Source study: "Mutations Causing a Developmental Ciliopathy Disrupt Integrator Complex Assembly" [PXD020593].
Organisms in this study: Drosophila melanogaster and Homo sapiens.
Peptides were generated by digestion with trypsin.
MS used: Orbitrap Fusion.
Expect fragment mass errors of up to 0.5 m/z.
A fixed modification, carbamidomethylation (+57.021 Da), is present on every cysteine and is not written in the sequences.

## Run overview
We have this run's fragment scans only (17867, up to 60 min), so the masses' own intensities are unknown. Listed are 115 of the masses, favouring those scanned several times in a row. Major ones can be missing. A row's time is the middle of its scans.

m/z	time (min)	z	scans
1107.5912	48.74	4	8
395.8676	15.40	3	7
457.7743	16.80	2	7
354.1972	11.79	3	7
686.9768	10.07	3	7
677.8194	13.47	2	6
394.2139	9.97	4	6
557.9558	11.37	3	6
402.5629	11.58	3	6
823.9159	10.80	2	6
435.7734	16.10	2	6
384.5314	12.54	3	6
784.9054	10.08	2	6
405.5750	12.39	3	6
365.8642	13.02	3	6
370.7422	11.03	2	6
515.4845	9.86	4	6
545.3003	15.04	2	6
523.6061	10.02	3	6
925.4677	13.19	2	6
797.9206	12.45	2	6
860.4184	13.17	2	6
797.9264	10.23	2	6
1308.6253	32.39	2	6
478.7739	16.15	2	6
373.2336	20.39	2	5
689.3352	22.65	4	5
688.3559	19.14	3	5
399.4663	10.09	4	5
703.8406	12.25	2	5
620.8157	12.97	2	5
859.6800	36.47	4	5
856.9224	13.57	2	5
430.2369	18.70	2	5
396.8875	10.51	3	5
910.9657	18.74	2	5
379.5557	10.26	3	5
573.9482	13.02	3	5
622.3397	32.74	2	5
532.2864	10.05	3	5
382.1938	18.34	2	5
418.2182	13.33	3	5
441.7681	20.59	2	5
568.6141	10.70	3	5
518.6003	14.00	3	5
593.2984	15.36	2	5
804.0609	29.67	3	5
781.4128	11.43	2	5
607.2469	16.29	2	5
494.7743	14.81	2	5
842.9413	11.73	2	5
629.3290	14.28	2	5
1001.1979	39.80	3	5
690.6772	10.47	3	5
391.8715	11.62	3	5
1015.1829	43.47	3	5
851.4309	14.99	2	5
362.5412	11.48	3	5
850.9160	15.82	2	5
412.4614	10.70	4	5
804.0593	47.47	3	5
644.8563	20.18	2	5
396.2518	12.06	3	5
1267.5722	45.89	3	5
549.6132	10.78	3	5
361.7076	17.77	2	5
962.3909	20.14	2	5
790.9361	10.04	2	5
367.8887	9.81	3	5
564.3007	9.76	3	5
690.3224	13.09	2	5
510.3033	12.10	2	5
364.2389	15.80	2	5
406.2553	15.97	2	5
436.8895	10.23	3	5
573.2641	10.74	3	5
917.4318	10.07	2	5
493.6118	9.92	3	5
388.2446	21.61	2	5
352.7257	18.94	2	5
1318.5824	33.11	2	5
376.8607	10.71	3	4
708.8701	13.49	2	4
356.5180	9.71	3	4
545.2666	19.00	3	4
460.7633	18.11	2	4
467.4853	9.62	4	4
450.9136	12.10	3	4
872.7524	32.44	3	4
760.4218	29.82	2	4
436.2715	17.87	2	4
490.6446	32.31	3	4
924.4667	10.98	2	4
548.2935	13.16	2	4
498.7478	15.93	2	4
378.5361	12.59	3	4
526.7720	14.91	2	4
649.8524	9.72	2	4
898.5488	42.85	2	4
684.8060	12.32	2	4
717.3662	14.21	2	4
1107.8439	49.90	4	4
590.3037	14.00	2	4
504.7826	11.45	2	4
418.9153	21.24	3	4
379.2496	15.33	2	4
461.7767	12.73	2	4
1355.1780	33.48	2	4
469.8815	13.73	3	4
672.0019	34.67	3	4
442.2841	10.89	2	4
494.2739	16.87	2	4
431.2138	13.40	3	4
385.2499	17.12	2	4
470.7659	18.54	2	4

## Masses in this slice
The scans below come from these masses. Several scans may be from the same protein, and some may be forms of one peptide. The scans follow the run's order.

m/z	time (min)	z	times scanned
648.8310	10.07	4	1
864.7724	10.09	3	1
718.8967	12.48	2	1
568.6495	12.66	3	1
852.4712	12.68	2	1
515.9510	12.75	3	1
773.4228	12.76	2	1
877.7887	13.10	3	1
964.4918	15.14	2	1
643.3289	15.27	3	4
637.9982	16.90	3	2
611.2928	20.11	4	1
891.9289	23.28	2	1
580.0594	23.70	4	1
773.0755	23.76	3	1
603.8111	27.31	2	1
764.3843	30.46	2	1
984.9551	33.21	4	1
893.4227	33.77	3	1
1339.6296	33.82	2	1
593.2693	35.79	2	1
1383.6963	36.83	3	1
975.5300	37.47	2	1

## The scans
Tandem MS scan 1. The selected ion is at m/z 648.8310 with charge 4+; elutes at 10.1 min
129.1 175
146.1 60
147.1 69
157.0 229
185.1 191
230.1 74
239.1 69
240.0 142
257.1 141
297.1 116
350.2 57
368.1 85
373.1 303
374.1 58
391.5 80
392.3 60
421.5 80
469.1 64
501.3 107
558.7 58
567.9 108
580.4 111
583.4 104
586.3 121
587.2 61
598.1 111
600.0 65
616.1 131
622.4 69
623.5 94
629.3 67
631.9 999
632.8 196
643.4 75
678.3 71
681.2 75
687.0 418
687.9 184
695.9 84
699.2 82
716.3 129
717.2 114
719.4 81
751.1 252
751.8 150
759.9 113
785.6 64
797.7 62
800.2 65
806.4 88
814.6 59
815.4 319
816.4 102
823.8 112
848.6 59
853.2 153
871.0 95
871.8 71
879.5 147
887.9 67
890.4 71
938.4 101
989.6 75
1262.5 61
Fragment annotation:
129.1  y1-H2O
147.1  y1
157.0  a2
185.1  b2
368.1  b5-H2O
373.1  y3
374.1  y3 13C
469.1  b6-H2O
501.3  y4
583.4  y10^2
598.1  b7-H2O
616.1  b7
629.3  y5
631.9  y11^2
687.0  y12-H2O^2
695.9  y12^2
699.2  b8-H2O or y6-NH3
716.3  y6
759.9  y13^2
800.2  b9-H2O
823.8  y14^2
853.2  y7
887.9  y15^2
938.4  y16^2
1262.5  y11
Best hit: LAGSGTETTQQQQPAQLHSQKPEK
Reliability: secure
From: Survival of motor neuron-related-splicing factor 30 (Tdrd3, Q9VUH8)

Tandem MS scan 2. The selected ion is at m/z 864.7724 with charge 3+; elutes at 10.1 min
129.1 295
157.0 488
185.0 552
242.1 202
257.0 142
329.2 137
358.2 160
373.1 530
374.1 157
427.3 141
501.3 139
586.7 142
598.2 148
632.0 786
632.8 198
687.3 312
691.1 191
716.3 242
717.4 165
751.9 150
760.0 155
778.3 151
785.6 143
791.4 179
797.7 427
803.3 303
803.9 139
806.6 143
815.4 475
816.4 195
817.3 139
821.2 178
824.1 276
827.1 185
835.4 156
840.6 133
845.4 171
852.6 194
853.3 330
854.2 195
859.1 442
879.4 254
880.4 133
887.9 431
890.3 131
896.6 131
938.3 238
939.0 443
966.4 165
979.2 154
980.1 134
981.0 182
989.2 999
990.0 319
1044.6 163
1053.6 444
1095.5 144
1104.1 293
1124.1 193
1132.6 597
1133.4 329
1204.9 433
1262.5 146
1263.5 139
Same neutral mass as scan 1, at another charge and at about the same time. The peaks in common include that scan's y4, y6, y7, y11, y11^2, y13^2, y14^2 and y15^2.
Fragment annotation:
129.1  y1-H2O
157.0  a2
185.0  b2
242.1  b3
329.2  b4
358.2  a5
373.1  y3
374.1  y3 13C
427.3  y7^2
501.3  y4
598.2  b7-H2O
632.0  y11^2
716.3  y6
760.0  y13^2
824.1  y14^2
827.1  y23^3
835.4  y7-H2O
853.3  y7
854.2  y7 13C
859.1  precursor-H2O^3
887.9  y15^2
939.0  b18^2 or y16^2
966.4  y8
989.2  y17^2
1044.6  y18-H2O^2
1053.6  y18^2
1104.1  y19^2
1132.6  y20^2
1204.9  y22^2
1262.5  y11
1263.5  y11 13C
Best hit: LAGSGTETTQQQQPAQLHSQKPEK
Reliability: secure
From: Survival of motor neuron-related-splicing factor 30 (Tdrd3, Q9VUH8)

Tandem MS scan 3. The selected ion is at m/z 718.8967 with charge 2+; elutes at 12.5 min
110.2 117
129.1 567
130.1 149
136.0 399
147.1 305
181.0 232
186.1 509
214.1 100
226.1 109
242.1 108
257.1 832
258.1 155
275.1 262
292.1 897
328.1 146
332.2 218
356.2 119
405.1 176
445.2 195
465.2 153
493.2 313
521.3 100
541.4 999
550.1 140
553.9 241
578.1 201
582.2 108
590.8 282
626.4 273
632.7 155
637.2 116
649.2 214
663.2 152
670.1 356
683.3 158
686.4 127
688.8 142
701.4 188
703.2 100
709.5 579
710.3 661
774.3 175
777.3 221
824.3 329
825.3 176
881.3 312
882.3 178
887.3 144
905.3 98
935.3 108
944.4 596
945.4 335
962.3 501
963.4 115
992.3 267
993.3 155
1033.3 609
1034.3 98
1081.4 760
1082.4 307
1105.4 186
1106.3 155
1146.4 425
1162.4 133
Fragment annotation:
110.2  immonium H
129.1  y1-H2O
147.1  y1
186.1  b2
257.1  b3
275.1  y2
328.1  a4
332.2  y3
356.2  b4
445.2  y4
465.2  a5
493.2  b5
541.4  y10^2
550.1  b6
590.8  y11^2
626.4  y12^2
663.2  b7
683.3  y13^2
686.4  y6-NH3
703.2  y6
709.5  precursor-H2O^2
774.3  y7
887.3  y8
944.4  y9
945.4  y9 13C
992.3  b10
993.3  b10 13C
1081.4  y10
1082.4  y10 13C
1105.4  b11
1106.3  b11 13C
1162.4  b12
Best hit: ANAVHGLAEEIGKK
Reliability: secure
From: Putative RNA-binding protein Alsin2 (Alsin2, Q9VVI1)

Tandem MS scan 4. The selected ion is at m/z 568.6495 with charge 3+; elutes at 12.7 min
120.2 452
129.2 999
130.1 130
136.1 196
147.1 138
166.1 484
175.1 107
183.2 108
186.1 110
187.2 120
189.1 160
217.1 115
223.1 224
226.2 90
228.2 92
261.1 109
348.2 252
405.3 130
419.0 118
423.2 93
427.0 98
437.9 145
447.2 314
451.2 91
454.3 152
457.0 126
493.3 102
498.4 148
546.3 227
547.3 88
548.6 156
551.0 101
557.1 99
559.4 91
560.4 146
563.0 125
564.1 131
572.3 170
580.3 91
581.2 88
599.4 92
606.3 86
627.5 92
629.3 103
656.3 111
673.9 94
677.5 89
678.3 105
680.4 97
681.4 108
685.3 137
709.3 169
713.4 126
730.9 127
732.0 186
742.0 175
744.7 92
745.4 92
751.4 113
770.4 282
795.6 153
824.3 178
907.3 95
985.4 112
Fragment annotation:
129.2  y1-H2O
136.1  immonium Y
147.1  y1
261.1  y2
348.2  y3
405.3  b7^2
447.2  y4
498.4  b9^2
546.3  y5
547.3  y5 13C
580.3  b5
629.3  b11^2
709.3  y6
732.0  y13^2
824.3  y7
Best hit: LKKPINDADYVVSNK
Reliability: secure
From: Relative of woc, isoform C (row, A0A0B4KER0)

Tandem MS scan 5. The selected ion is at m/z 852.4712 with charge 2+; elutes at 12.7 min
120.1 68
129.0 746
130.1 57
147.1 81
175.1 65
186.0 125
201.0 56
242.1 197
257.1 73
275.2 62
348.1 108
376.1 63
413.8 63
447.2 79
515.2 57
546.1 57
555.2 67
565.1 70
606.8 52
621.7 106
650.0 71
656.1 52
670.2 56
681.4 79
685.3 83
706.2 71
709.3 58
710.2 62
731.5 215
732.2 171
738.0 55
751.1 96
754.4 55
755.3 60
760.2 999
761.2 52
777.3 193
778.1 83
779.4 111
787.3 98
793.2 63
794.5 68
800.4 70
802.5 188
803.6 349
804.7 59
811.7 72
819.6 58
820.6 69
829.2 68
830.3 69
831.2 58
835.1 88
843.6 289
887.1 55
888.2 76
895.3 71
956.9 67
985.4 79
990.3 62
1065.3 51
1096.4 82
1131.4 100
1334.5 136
Same neutral mass as scan 4, at another charge and at about the same time. Recurring here: that scan's y1, y3, y4, y5, y6 and y13^2.
Fragment annotation:
129.0  y1-H2O
147.1  y1
242.1  b2
348.1  y3
447.2  y4
546.1  y5
709.3  y6
732.2  y13^2
779.4  b14^2
787.3  y14-H2O^2 or y14-NH3^2
843.6  precursor-H2O^2
895.3  y8
1334.5  y12
Best hit: LKKPINDADYVVSNK
Reliability: secure
From: Relative of woc, isoform C (row, A0A0B4KER0)

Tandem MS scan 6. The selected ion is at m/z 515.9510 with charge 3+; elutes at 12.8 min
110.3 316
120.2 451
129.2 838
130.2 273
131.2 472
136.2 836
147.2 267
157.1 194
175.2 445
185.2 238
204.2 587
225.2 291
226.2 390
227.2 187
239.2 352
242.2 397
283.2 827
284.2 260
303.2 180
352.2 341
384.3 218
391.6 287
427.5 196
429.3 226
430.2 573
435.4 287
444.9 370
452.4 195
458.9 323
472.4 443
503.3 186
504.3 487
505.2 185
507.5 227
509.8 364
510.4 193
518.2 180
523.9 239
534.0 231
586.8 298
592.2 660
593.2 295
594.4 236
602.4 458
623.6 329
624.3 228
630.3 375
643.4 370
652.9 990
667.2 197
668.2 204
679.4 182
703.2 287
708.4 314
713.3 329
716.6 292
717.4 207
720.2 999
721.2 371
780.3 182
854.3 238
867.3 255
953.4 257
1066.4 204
Fragment annotation:
110.3  immonium H
129.2  y1-H2O
147.2  y1
204.2  y2
225.2  b2-NH3
242.2  b2
384.3  y7^2
430.2  y4
452.4  a4
458.9  b8^2
534.0  y10^2
602.4  y11^2
630.3  y6
652.9  y12^2
854.3  y8
953.4  y9
1066.4  y10
Best hit: LQTHLVSHISPEGK
Reliability: secure
From: Relative of woc, isoform C (row, A0A0B4KER0)

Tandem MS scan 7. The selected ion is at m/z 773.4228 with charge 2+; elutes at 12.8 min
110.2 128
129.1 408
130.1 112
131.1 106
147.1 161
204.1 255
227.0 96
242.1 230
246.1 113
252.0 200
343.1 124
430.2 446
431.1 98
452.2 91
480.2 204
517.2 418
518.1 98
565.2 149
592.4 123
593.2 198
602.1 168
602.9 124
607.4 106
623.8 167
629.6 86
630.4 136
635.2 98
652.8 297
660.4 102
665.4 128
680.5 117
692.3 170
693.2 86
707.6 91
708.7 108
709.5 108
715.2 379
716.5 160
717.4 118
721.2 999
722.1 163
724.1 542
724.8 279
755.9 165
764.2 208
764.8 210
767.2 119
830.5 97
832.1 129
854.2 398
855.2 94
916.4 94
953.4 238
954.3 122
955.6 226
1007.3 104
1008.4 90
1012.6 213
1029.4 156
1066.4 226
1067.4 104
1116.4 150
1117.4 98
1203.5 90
The same neutral mass as scan 6, at another charge and at about the same time. The peaks in common include scan 6's y1, y2, y4, y6, y8, y9, y10 and y12^2.
Fragment annotation:
129.1  y1-H2O
147.1  y1
204.1  y2
242.1  b2
343.1  b3
430.2  y4
431.1  y4 13C
452.2  a4
480.2  b4
517.2  y5
518.1  y5 13C
565.2  a5
593.2  b5
607.4  b11^2
630.4  y6
652.8  y12^2
692.3  b6
693.2  b6 13C
764.2  precursor-H2O^2
767.2  y7
854.2  y8
855.2  y8 13C
916.4  b8
953.4  y9
954.3  y9 13C
1012.6  b9-NH3
1029.4  b9
1066.4  y10
1067.4  y10 13C
1116.4  b10
1117.4  b10 13C
1203.5  y11
Best hit: LQTHLVSHISPEGK
Reliability: secure
From: Relative of woc, isoform C (row, A0A0B4KER0)

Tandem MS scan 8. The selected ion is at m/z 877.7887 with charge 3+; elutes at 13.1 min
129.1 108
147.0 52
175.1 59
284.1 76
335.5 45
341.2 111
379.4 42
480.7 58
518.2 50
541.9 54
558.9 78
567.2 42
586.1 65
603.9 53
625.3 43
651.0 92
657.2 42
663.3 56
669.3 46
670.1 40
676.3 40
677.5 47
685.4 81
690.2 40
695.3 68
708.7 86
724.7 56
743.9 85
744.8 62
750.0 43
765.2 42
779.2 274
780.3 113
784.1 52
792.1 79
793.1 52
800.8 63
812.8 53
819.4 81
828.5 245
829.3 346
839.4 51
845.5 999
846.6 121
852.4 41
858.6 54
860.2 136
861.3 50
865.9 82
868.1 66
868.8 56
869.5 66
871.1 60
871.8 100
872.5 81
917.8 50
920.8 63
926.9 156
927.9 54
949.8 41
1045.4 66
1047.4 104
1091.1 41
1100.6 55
Fragment annotation:
129.1  y1-H2O
147.0  y1
284.1  y2
625.3  y11^2
651.0  b6
779.2  b7
780.3  b7 13C
829.3  b22^3
871.8  precursor-H2O^3
926.9  y16^2
1047.4  y18^2
Best hit: GSQQHLQPLQQHPQLLQSGNQHK
Reliability: probable
From: Transcriptional adapter 2b (Ada2b, Q8I8V0)

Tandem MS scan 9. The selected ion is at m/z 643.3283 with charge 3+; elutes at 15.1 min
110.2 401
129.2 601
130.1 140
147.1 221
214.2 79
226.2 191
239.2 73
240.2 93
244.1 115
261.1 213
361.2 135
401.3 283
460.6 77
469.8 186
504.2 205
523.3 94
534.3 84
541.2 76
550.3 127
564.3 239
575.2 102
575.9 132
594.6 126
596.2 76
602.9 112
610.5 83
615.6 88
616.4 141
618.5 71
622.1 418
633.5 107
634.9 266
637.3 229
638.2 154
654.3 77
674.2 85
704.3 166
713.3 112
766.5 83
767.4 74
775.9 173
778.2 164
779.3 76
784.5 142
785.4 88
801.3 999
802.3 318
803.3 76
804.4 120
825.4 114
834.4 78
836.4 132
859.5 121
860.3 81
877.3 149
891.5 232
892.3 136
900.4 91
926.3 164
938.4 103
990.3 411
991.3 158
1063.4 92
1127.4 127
Fragment annotation:
129.2  b2^2
147.1  y1
239.2  b2-H2O
261.1  y2
401.3  y8^2
460.6  y9-H2O^2
469.8  y9^2
534.3  y5
564.3  b9^2
575.9  y11^2
633.5  y12^2
637.3  precursor-H2O^3
704.3  y7
713.3  y13^2
775.9  b14-H2O^2
778.2  b6
779.3  b6 13C
801.3  y8
802.3  y8 13C
825.4  b15-H2O^2
834.4  b15^2
836.4  y15^2
877.3  b7
891.5  b16^2 or y16-H2O^2
900.4  y16^2
938.4  y9
990.3  b8
991.3  b8 13C
1127.4  b9
Best hit: KQM(ox)VCDVLHPGLSSVNK
Reliability: secure
From: 40S ribosomal protein S24 (RpS24, Q9W229)

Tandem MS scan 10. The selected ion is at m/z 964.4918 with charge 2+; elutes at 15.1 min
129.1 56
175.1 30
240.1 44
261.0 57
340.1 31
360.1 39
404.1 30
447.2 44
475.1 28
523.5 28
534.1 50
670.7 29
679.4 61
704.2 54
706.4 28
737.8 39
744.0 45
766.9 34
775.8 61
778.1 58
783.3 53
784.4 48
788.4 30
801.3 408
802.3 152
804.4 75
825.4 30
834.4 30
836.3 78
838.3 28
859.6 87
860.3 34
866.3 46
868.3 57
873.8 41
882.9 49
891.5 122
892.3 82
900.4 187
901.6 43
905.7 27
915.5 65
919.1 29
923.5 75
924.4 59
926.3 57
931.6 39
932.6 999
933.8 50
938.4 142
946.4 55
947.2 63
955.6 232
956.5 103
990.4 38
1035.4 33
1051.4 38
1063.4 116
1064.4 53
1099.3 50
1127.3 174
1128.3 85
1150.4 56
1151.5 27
Same neutral mass as scan 9, in a different charge state and at about the same time. The peaks in common include that scan's b9, y2, y5, y7, y8, y9, y15^2 and y16^2.
Fragment annotation:
240.1  b2-NH3
261.0  y2
360.1  y3
404.1  b3
447.2  y4
475.1  a4
534.1  y5
704.2  y7
778.1  b6
783.3  y8-H2O
801.3  y8
802.3  y8 13C
836.3  y15^2
891.5  b16^2 or y16-H2O^2
900.4  y16^2
938.4  y9
955.6  precursor-H2O^2
990.4  b8
1051.4  y10
1127.3  b9
1128.3  b9 13C
1150.4  y11
1151.5  y11 13C
Best hit: KQM(ox)VCDVLHPGLSSVNK
Reliability: secure
From: 40S ribosomal protein S24 (RpS24, Q9W229)

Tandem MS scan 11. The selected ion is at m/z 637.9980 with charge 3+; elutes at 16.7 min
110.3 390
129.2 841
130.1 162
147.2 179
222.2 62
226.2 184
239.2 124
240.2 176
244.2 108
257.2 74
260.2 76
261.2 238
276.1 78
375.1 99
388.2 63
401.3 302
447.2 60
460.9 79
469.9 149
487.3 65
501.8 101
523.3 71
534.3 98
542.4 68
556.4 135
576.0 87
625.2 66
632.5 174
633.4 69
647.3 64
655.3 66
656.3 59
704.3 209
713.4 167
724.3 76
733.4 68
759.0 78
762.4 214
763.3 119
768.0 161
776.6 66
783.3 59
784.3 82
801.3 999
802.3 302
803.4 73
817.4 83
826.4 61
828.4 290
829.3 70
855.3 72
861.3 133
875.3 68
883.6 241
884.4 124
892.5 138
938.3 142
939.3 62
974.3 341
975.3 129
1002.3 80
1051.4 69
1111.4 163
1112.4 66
Relative to scan 9, this peptide measures about 15.99 Da lighter. The peaks in common include scan 9's y5, y7, y8, y8^2, y9, y9^2, y11^2 and y13^2. Shifted by that mass, divided by the ion's charge: scan 9's b6 to 762.4, b7 to 861.3, b8 to 974.3, b9 to 1111.4, b9^2 to 556.4.
Fragment annotation:
110.3  immonium H
129.2  b2^2
147.2  y1
244.2  b4^2
257.2  b2
261.2  y2
388.2  b3
401.3  y8^2
447.2  y4
469.9  y9^2
487.3  b4
534.3  y5
556.4  b9^2
576.0  y11^2
704.3  y7
713.4  y13^2
724.3  b13-H2O^2
733.4  b13^2
762.4  b6
763.3  b6 13C
768.0  b14-H2O^2
783.3  y8-H2O
784.3  y8-NH3
801.3  y8
802.3  y8 13C
817.4  b15-H2O^2
826.4  b15^2
828.4  y15^2
861.3  b7
883.6  b16^2 or y16-H2O^2
892.5  y16^2
938.3  y9
939.3  y9 13C
974.3  b8
975.3  b8 13C
1051.4  y10
1111.4  b9
1112.4  b9 13C
Best hit: KQMVCDVLHPGLSSVNK
Reliability: secure
From: 40S ribosomal protein S24 (RpS24, Q9W229)

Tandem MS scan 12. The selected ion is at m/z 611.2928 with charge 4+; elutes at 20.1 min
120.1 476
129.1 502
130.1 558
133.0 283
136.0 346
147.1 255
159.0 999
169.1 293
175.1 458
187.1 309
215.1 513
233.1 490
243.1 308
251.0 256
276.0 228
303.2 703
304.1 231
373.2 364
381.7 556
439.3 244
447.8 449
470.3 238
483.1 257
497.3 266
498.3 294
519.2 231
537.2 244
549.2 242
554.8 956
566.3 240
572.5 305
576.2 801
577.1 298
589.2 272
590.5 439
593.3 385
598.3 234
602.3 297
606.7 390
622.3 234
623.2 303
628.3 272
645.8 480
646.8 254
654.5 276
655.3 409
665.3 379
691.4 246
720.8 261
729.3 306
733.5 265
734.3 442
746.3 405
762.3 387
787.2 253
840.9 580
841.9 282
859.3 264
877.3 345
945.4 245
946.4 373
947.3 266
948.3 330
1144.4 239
Fragment annotation:
159.0  immonium W
175.1  y1
215.1  a2
243.1  b2
303.2  y2
439.3  y7^2
447.8  b7^2
497.3  b8^2
519.2  y4
554.8  b9^2
576.2  y5
577.1  y5 13C
602.3  b10-H2O^2 or y10-H2O^2
606.7  precursor-H2O^4
623.2  b15^3
655.3  b11^2
734.3  y18^3
762.3  y6
840.9  b14^2
859.3  y7-H2O
877.3  y7
948.3  y8
Best hit: LEEDRHNVDISWADWGTDKR
Reliability: secure
From: BRMS1 transcriptional repressor (Brms1, Q9VYI2)

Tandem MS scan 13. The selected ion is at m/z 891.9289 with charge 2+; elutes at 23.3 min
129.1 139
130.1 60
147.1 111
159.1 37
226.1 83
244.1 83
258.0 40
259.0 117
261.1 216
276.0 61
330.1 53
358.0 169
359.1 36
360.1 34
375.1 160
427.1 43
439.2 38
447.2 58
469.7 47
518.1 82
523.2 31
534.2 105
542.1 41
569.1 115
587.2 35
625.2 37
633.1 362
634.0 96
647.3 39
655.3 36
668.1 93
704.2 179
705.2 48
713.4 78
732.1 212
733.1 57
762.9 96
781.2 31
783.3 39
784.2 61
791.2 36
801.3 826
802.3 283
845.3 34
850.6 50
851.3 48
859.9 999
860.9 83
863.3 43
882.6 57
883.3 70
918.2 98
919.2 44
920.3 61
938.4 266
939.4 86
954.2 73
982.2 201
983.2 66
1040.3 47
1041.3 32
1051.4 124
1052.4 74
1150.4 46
Against scan 9, this peptide measures about 145.12 Da lighter. Recurring here: scan 9's y1, y2, y5, y7, y8, y9, y9^2 and y13^2. Moved by the same mass: that scan's b6 to 633.1 (b5 here), b7 to 732.1 (b6 here), b8 to 845.3 (b7 here), b9 to 982.2 (b8 here).
Fragment annotation:
129.1  y1-H2O
147.1  y1
244.1  y2-NH3
259.0  b2
261.1  y2
330.1  a3
358.0  b3
359.1  b3 13C
447.2  y4
469.7  y9^2
518.1  b4
534.2  y5
633.1  b5
634.0  b5 13C
647.3  y6
704.2  y7
705.2  y7 13C
713.4  y13^2
732.1  b6
733.1  b6 13C
762.9  y14^2
783.3  y8-H2O
784.2  y8-NH3
801.3  y8
802.3  y8 13C
845.3  b7
920.3  y9-H2O
938.4  y9
939.4  y9 13C
982.2  b8
983.2  b8 13C
1051.4  y10
1052.4  y10 13C
1150.4  y11
Best hit: (pyro)-QM(ox)VCDVLHPGLSSVNK
Reliability: secure
From: 40S ribosomal protein S24 (RpS24, Q9W229)

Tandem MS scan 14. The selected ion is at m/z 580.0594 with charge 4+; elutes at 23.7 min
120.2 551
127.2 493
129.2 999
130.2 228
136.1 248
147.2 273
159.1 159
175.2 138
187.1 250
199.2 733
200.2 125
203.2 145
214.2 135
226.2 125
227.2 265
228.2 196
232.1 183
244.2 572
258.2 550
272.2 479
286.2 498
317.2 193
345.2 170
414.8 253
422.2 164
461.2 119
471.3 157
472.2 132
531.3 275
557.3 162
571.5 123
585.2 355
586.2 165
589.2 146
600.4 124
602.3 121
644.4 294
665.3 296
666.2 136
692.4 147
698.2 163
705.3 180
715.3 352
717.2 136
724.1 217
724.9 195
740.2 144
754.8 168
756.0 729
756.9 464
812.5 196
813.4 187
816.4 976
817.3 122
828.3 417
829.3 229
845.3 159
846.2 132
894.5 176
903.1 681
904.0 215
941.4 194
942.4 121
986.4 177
Fragment annotation:
120.2  immonium F
129.2  y1-H2O
136.1  immonium Y
147.2  y1
159.1  immonium W
226.2  y2-H2O
244.2  y2
258.2  a2
286.2  b2
414.8  y7^2
471.3  y8^2
665.3  y6
666.2  y6 13C
828.3  y7
829.3  y7 13C
903.1  y15^2
Best hit: VWVKPSFEQQFLYGNHIPK
Reliability: secure
From: 60S ribosome subunit biogenesis protein NIP7 homolog (anon-WO0118547.410, Q9VC28)

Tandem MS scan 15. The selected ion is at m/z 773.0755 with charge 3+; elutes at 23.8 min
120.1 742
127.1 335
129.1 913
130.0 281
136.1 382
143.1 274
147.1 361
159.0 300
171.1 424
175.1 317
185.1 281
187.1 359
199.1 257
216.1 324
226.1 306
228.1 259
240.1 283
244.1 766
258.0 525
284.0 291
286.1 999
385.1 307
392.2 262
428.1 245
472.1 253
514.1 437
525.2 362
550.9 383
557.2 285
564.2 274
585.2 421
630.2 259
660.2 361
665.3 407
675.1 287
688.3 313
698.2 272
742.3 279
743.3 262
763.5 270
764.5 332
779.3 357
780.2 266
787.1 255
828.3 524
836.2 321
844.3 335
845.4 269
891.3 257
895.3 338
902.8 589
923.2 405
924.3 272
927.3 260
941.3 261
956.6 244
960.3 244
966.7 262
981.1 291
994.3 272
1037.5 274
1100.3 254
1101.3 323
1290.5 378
Same neutral mass as scan 14, in a different charge state and at about the same time. The peaks in common include scan 14's b2, y1, y2, y6, y7 and y15^2.
Fragment annotation:
120.1  immonium F
129.1  y1-H2O
136.1  immonium Y
147.1  y1
159.0  immonium W
226.1  y2-H2O
244.1  y2
258.0  a2
286.1  b2
385.1  b3
665.3  y6
828.3  y7
844.3  b7
902.8  y15^2
981.1  b16^2
1037.5  b17^2
Best hit: VWVKPSFEQQFLYGNHIPK
Reliability: secure
From: 60S ribosome subunit biogenesis protein NIP7 homolog (anon-WO0118547.410, Q9VC28)

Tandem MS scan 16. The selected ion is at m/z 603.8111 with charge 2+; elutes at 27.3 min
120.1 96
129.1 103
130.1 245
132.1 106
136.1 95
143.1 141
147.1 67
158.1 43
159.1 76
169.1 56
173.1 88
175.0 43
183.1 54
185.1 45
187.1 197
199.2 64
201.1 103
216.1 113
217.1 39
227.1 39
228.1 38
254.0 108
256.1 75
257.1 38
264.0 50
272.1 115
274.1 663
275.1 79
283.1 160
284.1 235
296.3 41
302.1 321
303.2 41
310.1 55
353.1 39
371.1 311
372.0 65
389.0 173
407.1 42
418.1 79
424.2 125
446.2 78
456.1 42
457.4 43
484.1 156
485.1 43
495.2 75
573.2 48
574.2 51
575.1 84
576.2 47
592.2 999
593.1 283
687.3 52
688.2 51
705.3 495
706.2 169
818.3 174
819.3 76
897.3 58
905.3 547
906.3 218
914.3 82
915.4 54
Fragment annotation:
136.1  immonium Y
147.1  y1
159.1  immonium W
274.1  a2
284.1  b2-H2O
302.1  b2
310.1  y2
353.1  y6^2
371.1  b3-H2O
389.0  b3
407.1  y3-NH3
424.2  y3
484.1  b4-H2O
495.2  y4
574.2  y5-H2O
575.1  y5-NH3
592.2  y5
593.1  y5 13C
687.3  y6-H2O
705.3  y6
706.2  y6 13C
818.3  y7
819.3  y7 13C
897.3  b8
905.3  y8
906.3  y8 13C
Best hit: DWSILPANYK
Reliability: secure
From: Relative of woc, isoform C (row, A0A0B4KER0)

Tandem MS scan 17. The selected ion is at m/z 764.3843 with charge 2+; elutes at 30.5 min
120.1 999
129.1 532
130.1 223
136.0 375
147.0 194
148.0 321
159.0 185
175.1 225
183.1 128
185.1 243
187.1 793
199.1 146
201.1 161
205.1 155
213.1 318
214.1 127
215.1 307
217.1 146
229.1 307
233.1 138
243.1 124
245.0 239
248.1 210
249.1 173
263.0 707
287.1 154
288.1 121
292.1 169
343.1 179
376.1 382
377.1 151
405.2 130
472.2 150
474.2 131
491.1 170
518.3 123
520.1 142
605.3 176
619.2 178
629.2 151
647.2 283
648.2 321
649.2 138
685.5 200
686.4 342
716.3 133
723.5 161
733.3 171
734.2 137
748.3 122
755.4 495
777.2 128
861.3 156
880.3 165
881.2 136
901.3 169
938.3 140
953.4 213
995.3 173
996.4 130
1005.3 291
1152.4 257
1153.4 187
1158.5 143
Fragment annotation:
120.1  immonium F
148.0  y1
187.1  a2
215.1  b2
245.0  y2-H2O
263.0  y2
343.1  b3
376.1  y3
472.2  b4
619.2  b5
748.3  b6
755.4  precursor-H2O^2
861.3  b7
1005.3  b9
1152.4  b10
1153.4  b10 13C
Best hit: TIKEFELSGFLDE
Reliability: secure
From: RE13429p (CG10634, Q8IGW2)

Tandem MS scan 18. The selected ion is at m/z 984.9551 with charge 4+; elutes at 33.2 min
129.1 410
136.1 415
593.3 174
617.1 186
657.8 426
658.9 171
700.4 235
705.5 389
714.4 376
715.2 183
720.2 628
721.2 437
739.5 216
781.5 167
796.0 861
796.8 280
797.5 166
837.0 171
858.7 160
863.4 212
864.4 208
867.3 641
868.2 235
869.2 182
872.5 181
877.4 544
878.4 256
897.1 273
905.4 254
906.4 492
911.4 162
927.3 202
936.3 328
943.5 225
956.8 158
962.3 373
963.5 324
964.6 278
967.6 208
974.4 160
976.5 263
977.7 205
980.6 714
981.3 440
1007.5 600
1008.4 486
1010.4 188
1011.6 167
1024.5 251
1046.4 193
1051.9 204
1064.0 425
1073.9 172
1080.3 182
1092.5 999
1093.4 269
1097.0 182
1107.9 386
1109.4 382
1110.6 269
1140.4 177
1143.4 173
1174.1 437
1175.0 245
Fragment annotation:
136.1  immonium Y
593.3  b10^2
617.1  b5
657.8  b11^2
714.4  b12^2
720.2  y6
796.0  b13^2
867.3  y7
868.2  y7 13C
877.4  b14^2
906.4  y15^2 or b15^2
943.5  b8 or b24^3
962.3  b16^2
1007.5  y17^2
1109.4  y9
1110.6  y9 13C
1174.1  y20^2
Best hit: KEEDDLRGLEELYYGISDGTDEYHEIFPYSTPR
Reliability: secure
From: Relative of woc, isoform C (row, A0A0B4KER0)

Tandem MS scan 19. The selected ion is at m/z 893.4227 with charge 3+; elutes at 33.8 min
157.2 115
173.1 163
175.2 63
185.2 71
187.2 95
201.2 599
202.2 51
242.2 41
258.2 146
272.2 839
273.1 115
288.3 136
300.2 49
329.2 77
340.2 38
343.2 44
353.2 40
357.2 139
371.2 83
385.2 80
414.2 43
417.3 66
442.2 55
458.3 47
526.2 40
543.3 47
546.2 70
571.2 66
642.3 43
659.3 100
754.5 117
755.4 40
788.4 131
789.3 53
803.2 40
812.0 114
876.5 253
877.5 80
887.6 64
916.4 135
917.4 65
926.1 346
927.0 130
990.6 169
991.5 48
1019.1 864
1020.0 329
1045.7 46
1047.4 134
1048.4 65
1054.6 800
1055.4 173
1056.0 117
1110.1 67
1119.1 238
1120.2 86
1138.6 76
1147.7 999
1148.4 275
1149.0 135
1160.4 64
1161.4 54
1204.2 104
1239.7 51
Fragment annotation:
173.1  a2
175.2  y1
201.2  b2
272.2  b3
288.3  y2
357.2  a4
385.2  b4
414.2  a5
417.3  y3
442.2  b5
543.3  a6
546.2  y4
571.2  b6
659.3  y5
754.5  y12^2
788.4  y6
789.3  y6 13C
812.0  y13^2
876.5  y14^2
887.6  precursor-H2O^3
916.4  y7
917.4  y7 13C
926.1  y15^2
990.6  y16^2
1019.1  y17^2
1047.4  y8
1048.4  y8 13C
1054.6  y18^2
1110.1  y19-H2O^2
1119.1  y19^2
1138.6  y20-H2O^2
1147.7  y20^2
1160.4  y9
1161.4  y9 13C
1204.2  y21^2
1239.7  y22^2
Best hit: AEALGEAGEVEDSMELMKEIEELR
Reliability: secure
From: Putative RNA-binding protein Alsin2 (Alsin2, Q9VVI1)

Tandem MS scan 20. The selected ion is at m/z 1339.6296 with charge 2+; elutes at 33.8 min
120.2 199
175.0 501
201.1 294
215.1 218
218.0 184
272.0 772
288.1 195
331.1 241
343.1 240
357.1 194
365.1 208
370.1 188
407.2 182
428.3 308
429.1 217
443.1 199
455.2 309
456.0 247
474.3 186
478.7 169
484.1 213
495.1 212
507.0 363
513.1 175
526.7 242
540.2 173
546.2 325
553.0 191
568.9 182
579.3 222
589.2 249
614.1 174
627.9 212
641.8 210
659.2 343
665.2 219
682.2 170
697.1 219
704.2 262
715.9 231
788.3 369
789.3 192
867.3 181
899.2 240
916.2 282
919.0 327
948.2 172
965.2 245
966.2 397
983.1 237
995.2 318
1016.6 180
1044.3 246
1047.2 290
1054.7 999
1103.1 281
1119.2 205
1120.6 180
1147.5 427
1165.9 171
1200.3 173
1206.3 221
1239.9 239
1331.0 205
Same neutral mass as scan 19, in a different charge state and at about the same time. Recurring here: that scan's y2, y4, y5, y6, y7, y18^2, y19^2 and y20^2.
Fragment annotation:
175.0  y1
201.1  b2
272.0  b3
288.1  y2
357.1  a4
546.2  y4
553.0  b6-H2O
614.1  a7
659.2  y5
788.3  y6
789.3  y6 13C
899.2  a10 or y7-NH3
916.2  y7
1054.7  y18^2
1119.2  y19^2
1147.5  y20^2
Best hit: AEALGEAGEVEDSMELMKEIEELR
Reliability: secure
From: Putative RNA-binding protein Alsin2 (Alsin2, Q9VVI1)

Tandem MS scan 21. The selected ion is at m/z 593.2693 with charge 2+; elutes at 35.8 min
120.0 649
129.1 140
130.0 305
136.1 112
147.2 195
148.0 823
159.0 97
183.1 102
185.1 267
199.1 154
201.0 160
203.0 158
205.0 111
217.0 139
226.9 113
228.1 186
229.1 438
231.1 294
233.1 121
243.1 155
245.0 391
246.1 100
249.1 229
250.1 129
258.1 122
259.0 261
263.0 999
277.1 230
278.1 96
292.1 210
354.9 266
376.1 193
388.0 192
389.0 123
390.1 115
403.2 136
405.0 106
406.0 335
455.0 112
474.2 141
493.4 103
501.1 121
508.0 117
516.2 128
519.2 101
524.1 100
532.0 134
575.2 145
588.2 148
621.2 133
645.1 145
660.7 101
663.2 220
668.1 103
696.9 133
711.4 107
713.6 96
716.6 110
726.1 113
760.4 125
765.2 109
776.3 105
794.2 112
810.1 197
Against scan 17, the neutral mass is about 342.23 Da lighter. Shared peaks include scan 17's y1, y2 and y3. Shifted by that mass: that scan's b5 to 277.1 (b2 here), b6 to 406.0 (b3 here), b7 to 519.2 (b4 here), b9 to 663.2 (b6 here).
Fragment annotation:
120.0  immonium F
148.0  y1
245.0  y2-H2O
249.1  a2
259.0  b2-H2O
263.0  y2
277.1  b2
376.1  y3
388.0  b3-H2O
406.0  b3
501.1  b4-H2O
519.2  b4
588.2  b5-H2O
663.2  b6
Best hit: EFELSGFLDE
Reliability: secure
From: RE13429p (CG10634, Q8IGW2)

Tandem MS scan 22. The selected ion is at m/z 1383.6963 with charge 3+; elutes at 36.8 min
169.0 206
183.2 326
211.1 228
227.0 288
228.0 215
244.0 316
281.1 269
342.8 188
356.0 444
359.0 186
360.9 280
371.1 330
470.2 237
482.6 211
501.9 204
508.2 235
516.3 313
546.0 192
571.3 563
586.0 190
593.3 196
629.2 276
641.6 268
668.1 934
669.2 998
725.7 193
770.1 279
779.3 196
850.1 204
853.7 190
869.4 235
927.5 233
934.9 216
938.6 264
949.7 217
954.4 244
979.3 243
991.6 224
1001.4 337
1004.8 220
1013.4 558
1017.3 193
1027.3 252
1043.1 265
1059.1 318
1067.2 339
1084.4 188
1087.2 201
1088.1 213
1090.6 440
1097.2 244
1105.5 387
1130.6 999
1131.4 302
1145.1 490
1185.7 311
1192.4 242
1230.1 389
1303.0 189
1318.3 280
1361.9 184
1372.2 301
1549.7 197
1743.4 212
Fragment annotation: none
Best hit: no peptide assigned

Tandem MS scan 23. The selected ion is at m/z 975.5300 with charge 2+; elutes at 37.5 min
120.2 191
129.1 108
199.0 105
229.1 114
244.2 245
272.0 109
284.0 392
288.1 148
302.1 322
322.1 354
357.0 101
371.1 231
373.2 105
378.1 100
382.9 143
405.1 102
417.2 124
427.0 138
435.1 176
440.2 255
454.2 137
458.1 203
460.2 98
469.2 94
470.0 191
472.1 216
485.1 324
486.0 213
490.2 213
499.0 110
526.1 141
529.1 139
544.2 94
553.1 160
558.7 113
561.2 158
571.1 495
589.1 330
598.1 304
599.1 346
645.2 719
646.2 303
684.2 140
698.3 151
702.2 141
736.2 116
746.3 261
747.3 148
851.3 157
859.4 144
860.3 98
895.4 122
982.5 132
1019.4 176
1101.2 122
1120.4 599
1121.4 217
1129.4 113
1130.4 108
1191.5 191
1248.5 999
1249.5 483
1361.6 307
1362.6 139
Fragment annotation:
120.2  immonium F
284.0  b3-H2O
302.1  b3
322.1  y2
405.1  a4
417.2  y3-H2O
435.1  y3
472.1  b5-H2O
490.2  b5
561.2  a6
571.1  b6-H2O
589.1  b6
645.2  y5
646.2  y5 13C
684.2  b7-H2O
702.2  b7
746.3  y6
747.3  y6 13C
859.4  y7
860.3  y7 13C
1019.4  y8
1120.4  y9
1121.4  y9 13C
1191.5  y10
1248.5  y11
1249.5  y11 13C
1361.6  y12
1362.6  y12 13C
Best hit: TSLMGVIGATCLTPLIFR
Reliability: secure
From: RE13429p (CG10634, Q8IGW2)

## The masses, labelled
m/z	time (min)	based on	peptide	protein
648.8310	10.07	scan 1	LAGSGTETTQQQQPAQLHSQKPEK	Tdrd3
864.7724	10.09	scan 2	LAGSGTETTQQQQPAQLHSQKPEK	Tdrd3
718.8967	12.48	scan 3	ANAVHGLAEEIGKK	Alsin2
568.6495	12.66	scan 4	LKKPINDADYVVSNK	row
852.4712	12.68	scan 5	LKKPINDADYVVSNK	row
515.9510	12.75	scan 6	LQTHLVSHISPEGK	row
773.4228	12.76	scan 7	LQTHLVSHISPEGK	row
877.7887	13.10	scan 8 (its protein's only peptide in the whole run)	GSQQHLQPLQQHPQLLQSGNQHK	Ada2b (rests on one peptide)
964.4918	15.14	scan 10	KQM(ox)VCDVLHPGLSSVNK	RpS24
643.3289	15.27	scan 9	KQM(ox)VCDVLHPGLSSVNK	RpS24
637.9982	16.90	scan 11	KQMVCDVLHPGLSSVNK	RpS24
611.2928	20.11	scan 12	LEEDRHNVDISWADWGTDKR	Brms1
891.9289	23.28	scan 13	(pyro)-QM(ox)VCDVLHPGLSSVNK	RpS24
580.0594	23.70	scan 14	VWVKPSFEQQFLYGNHIPK	60S ribosome subunit biogenesis protein NIP7 homolog (Q9VC28)
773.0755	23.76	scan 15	VWVKPSFEQQFLYGNHIPK	60S ribosome subunit biogenesis protein NIP7 homolog (Q9VC28)
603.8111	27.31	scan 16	DWSILPANYK	row
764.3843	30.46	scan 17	TIKEFELSGFLDE	RE13429p (Q8IGW2)
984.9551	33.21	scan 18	KEEDDLRGLEELYYGISDGTDEYHEIFPYSTPR	row
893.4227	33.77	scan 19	AEALGEAGEVEDSMELMKEIEELR	Alsin2
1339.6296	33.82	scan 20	AEALGEAGEVEDSMELMKEIEELR	Alsin2
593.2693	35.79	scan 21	EFELSGFLDE	RE13429p (Q8IGW2)
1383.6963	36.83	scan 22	unknown	-
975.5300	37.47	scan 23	TSLMGVIGATCLTPLIFR	RE13429p (Q8IGW2)

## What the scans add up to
- Scans 3, 19 and 20: 2 peptides of Putative RNA-binding protein Alsin2 (Alsin2, Q9VVI1). These scans cover residues 128-141 and 145-168 of its 420 residues.
- Scans 4, 5, 6, 7, 16 and 18: 4 peptides of Relative of woc, isoform C (row, A0A0B4KER0). These scans cover residues 579-588, 599-613, 699-731 and 758-771 of its 1301 residues.
- Scans 9, 10, 11 and 13: 2 peptides of 40S ribosomal protein S24 (RpS24, Q9W229). These scans cover residues 22-38 of its 131 residues.
- Scans 17, 21 and 23: 3 peptides of RE13429p (CG10634, Q8IGW2). These scans cover residues 383-400 and 438-450 of its 450 residues.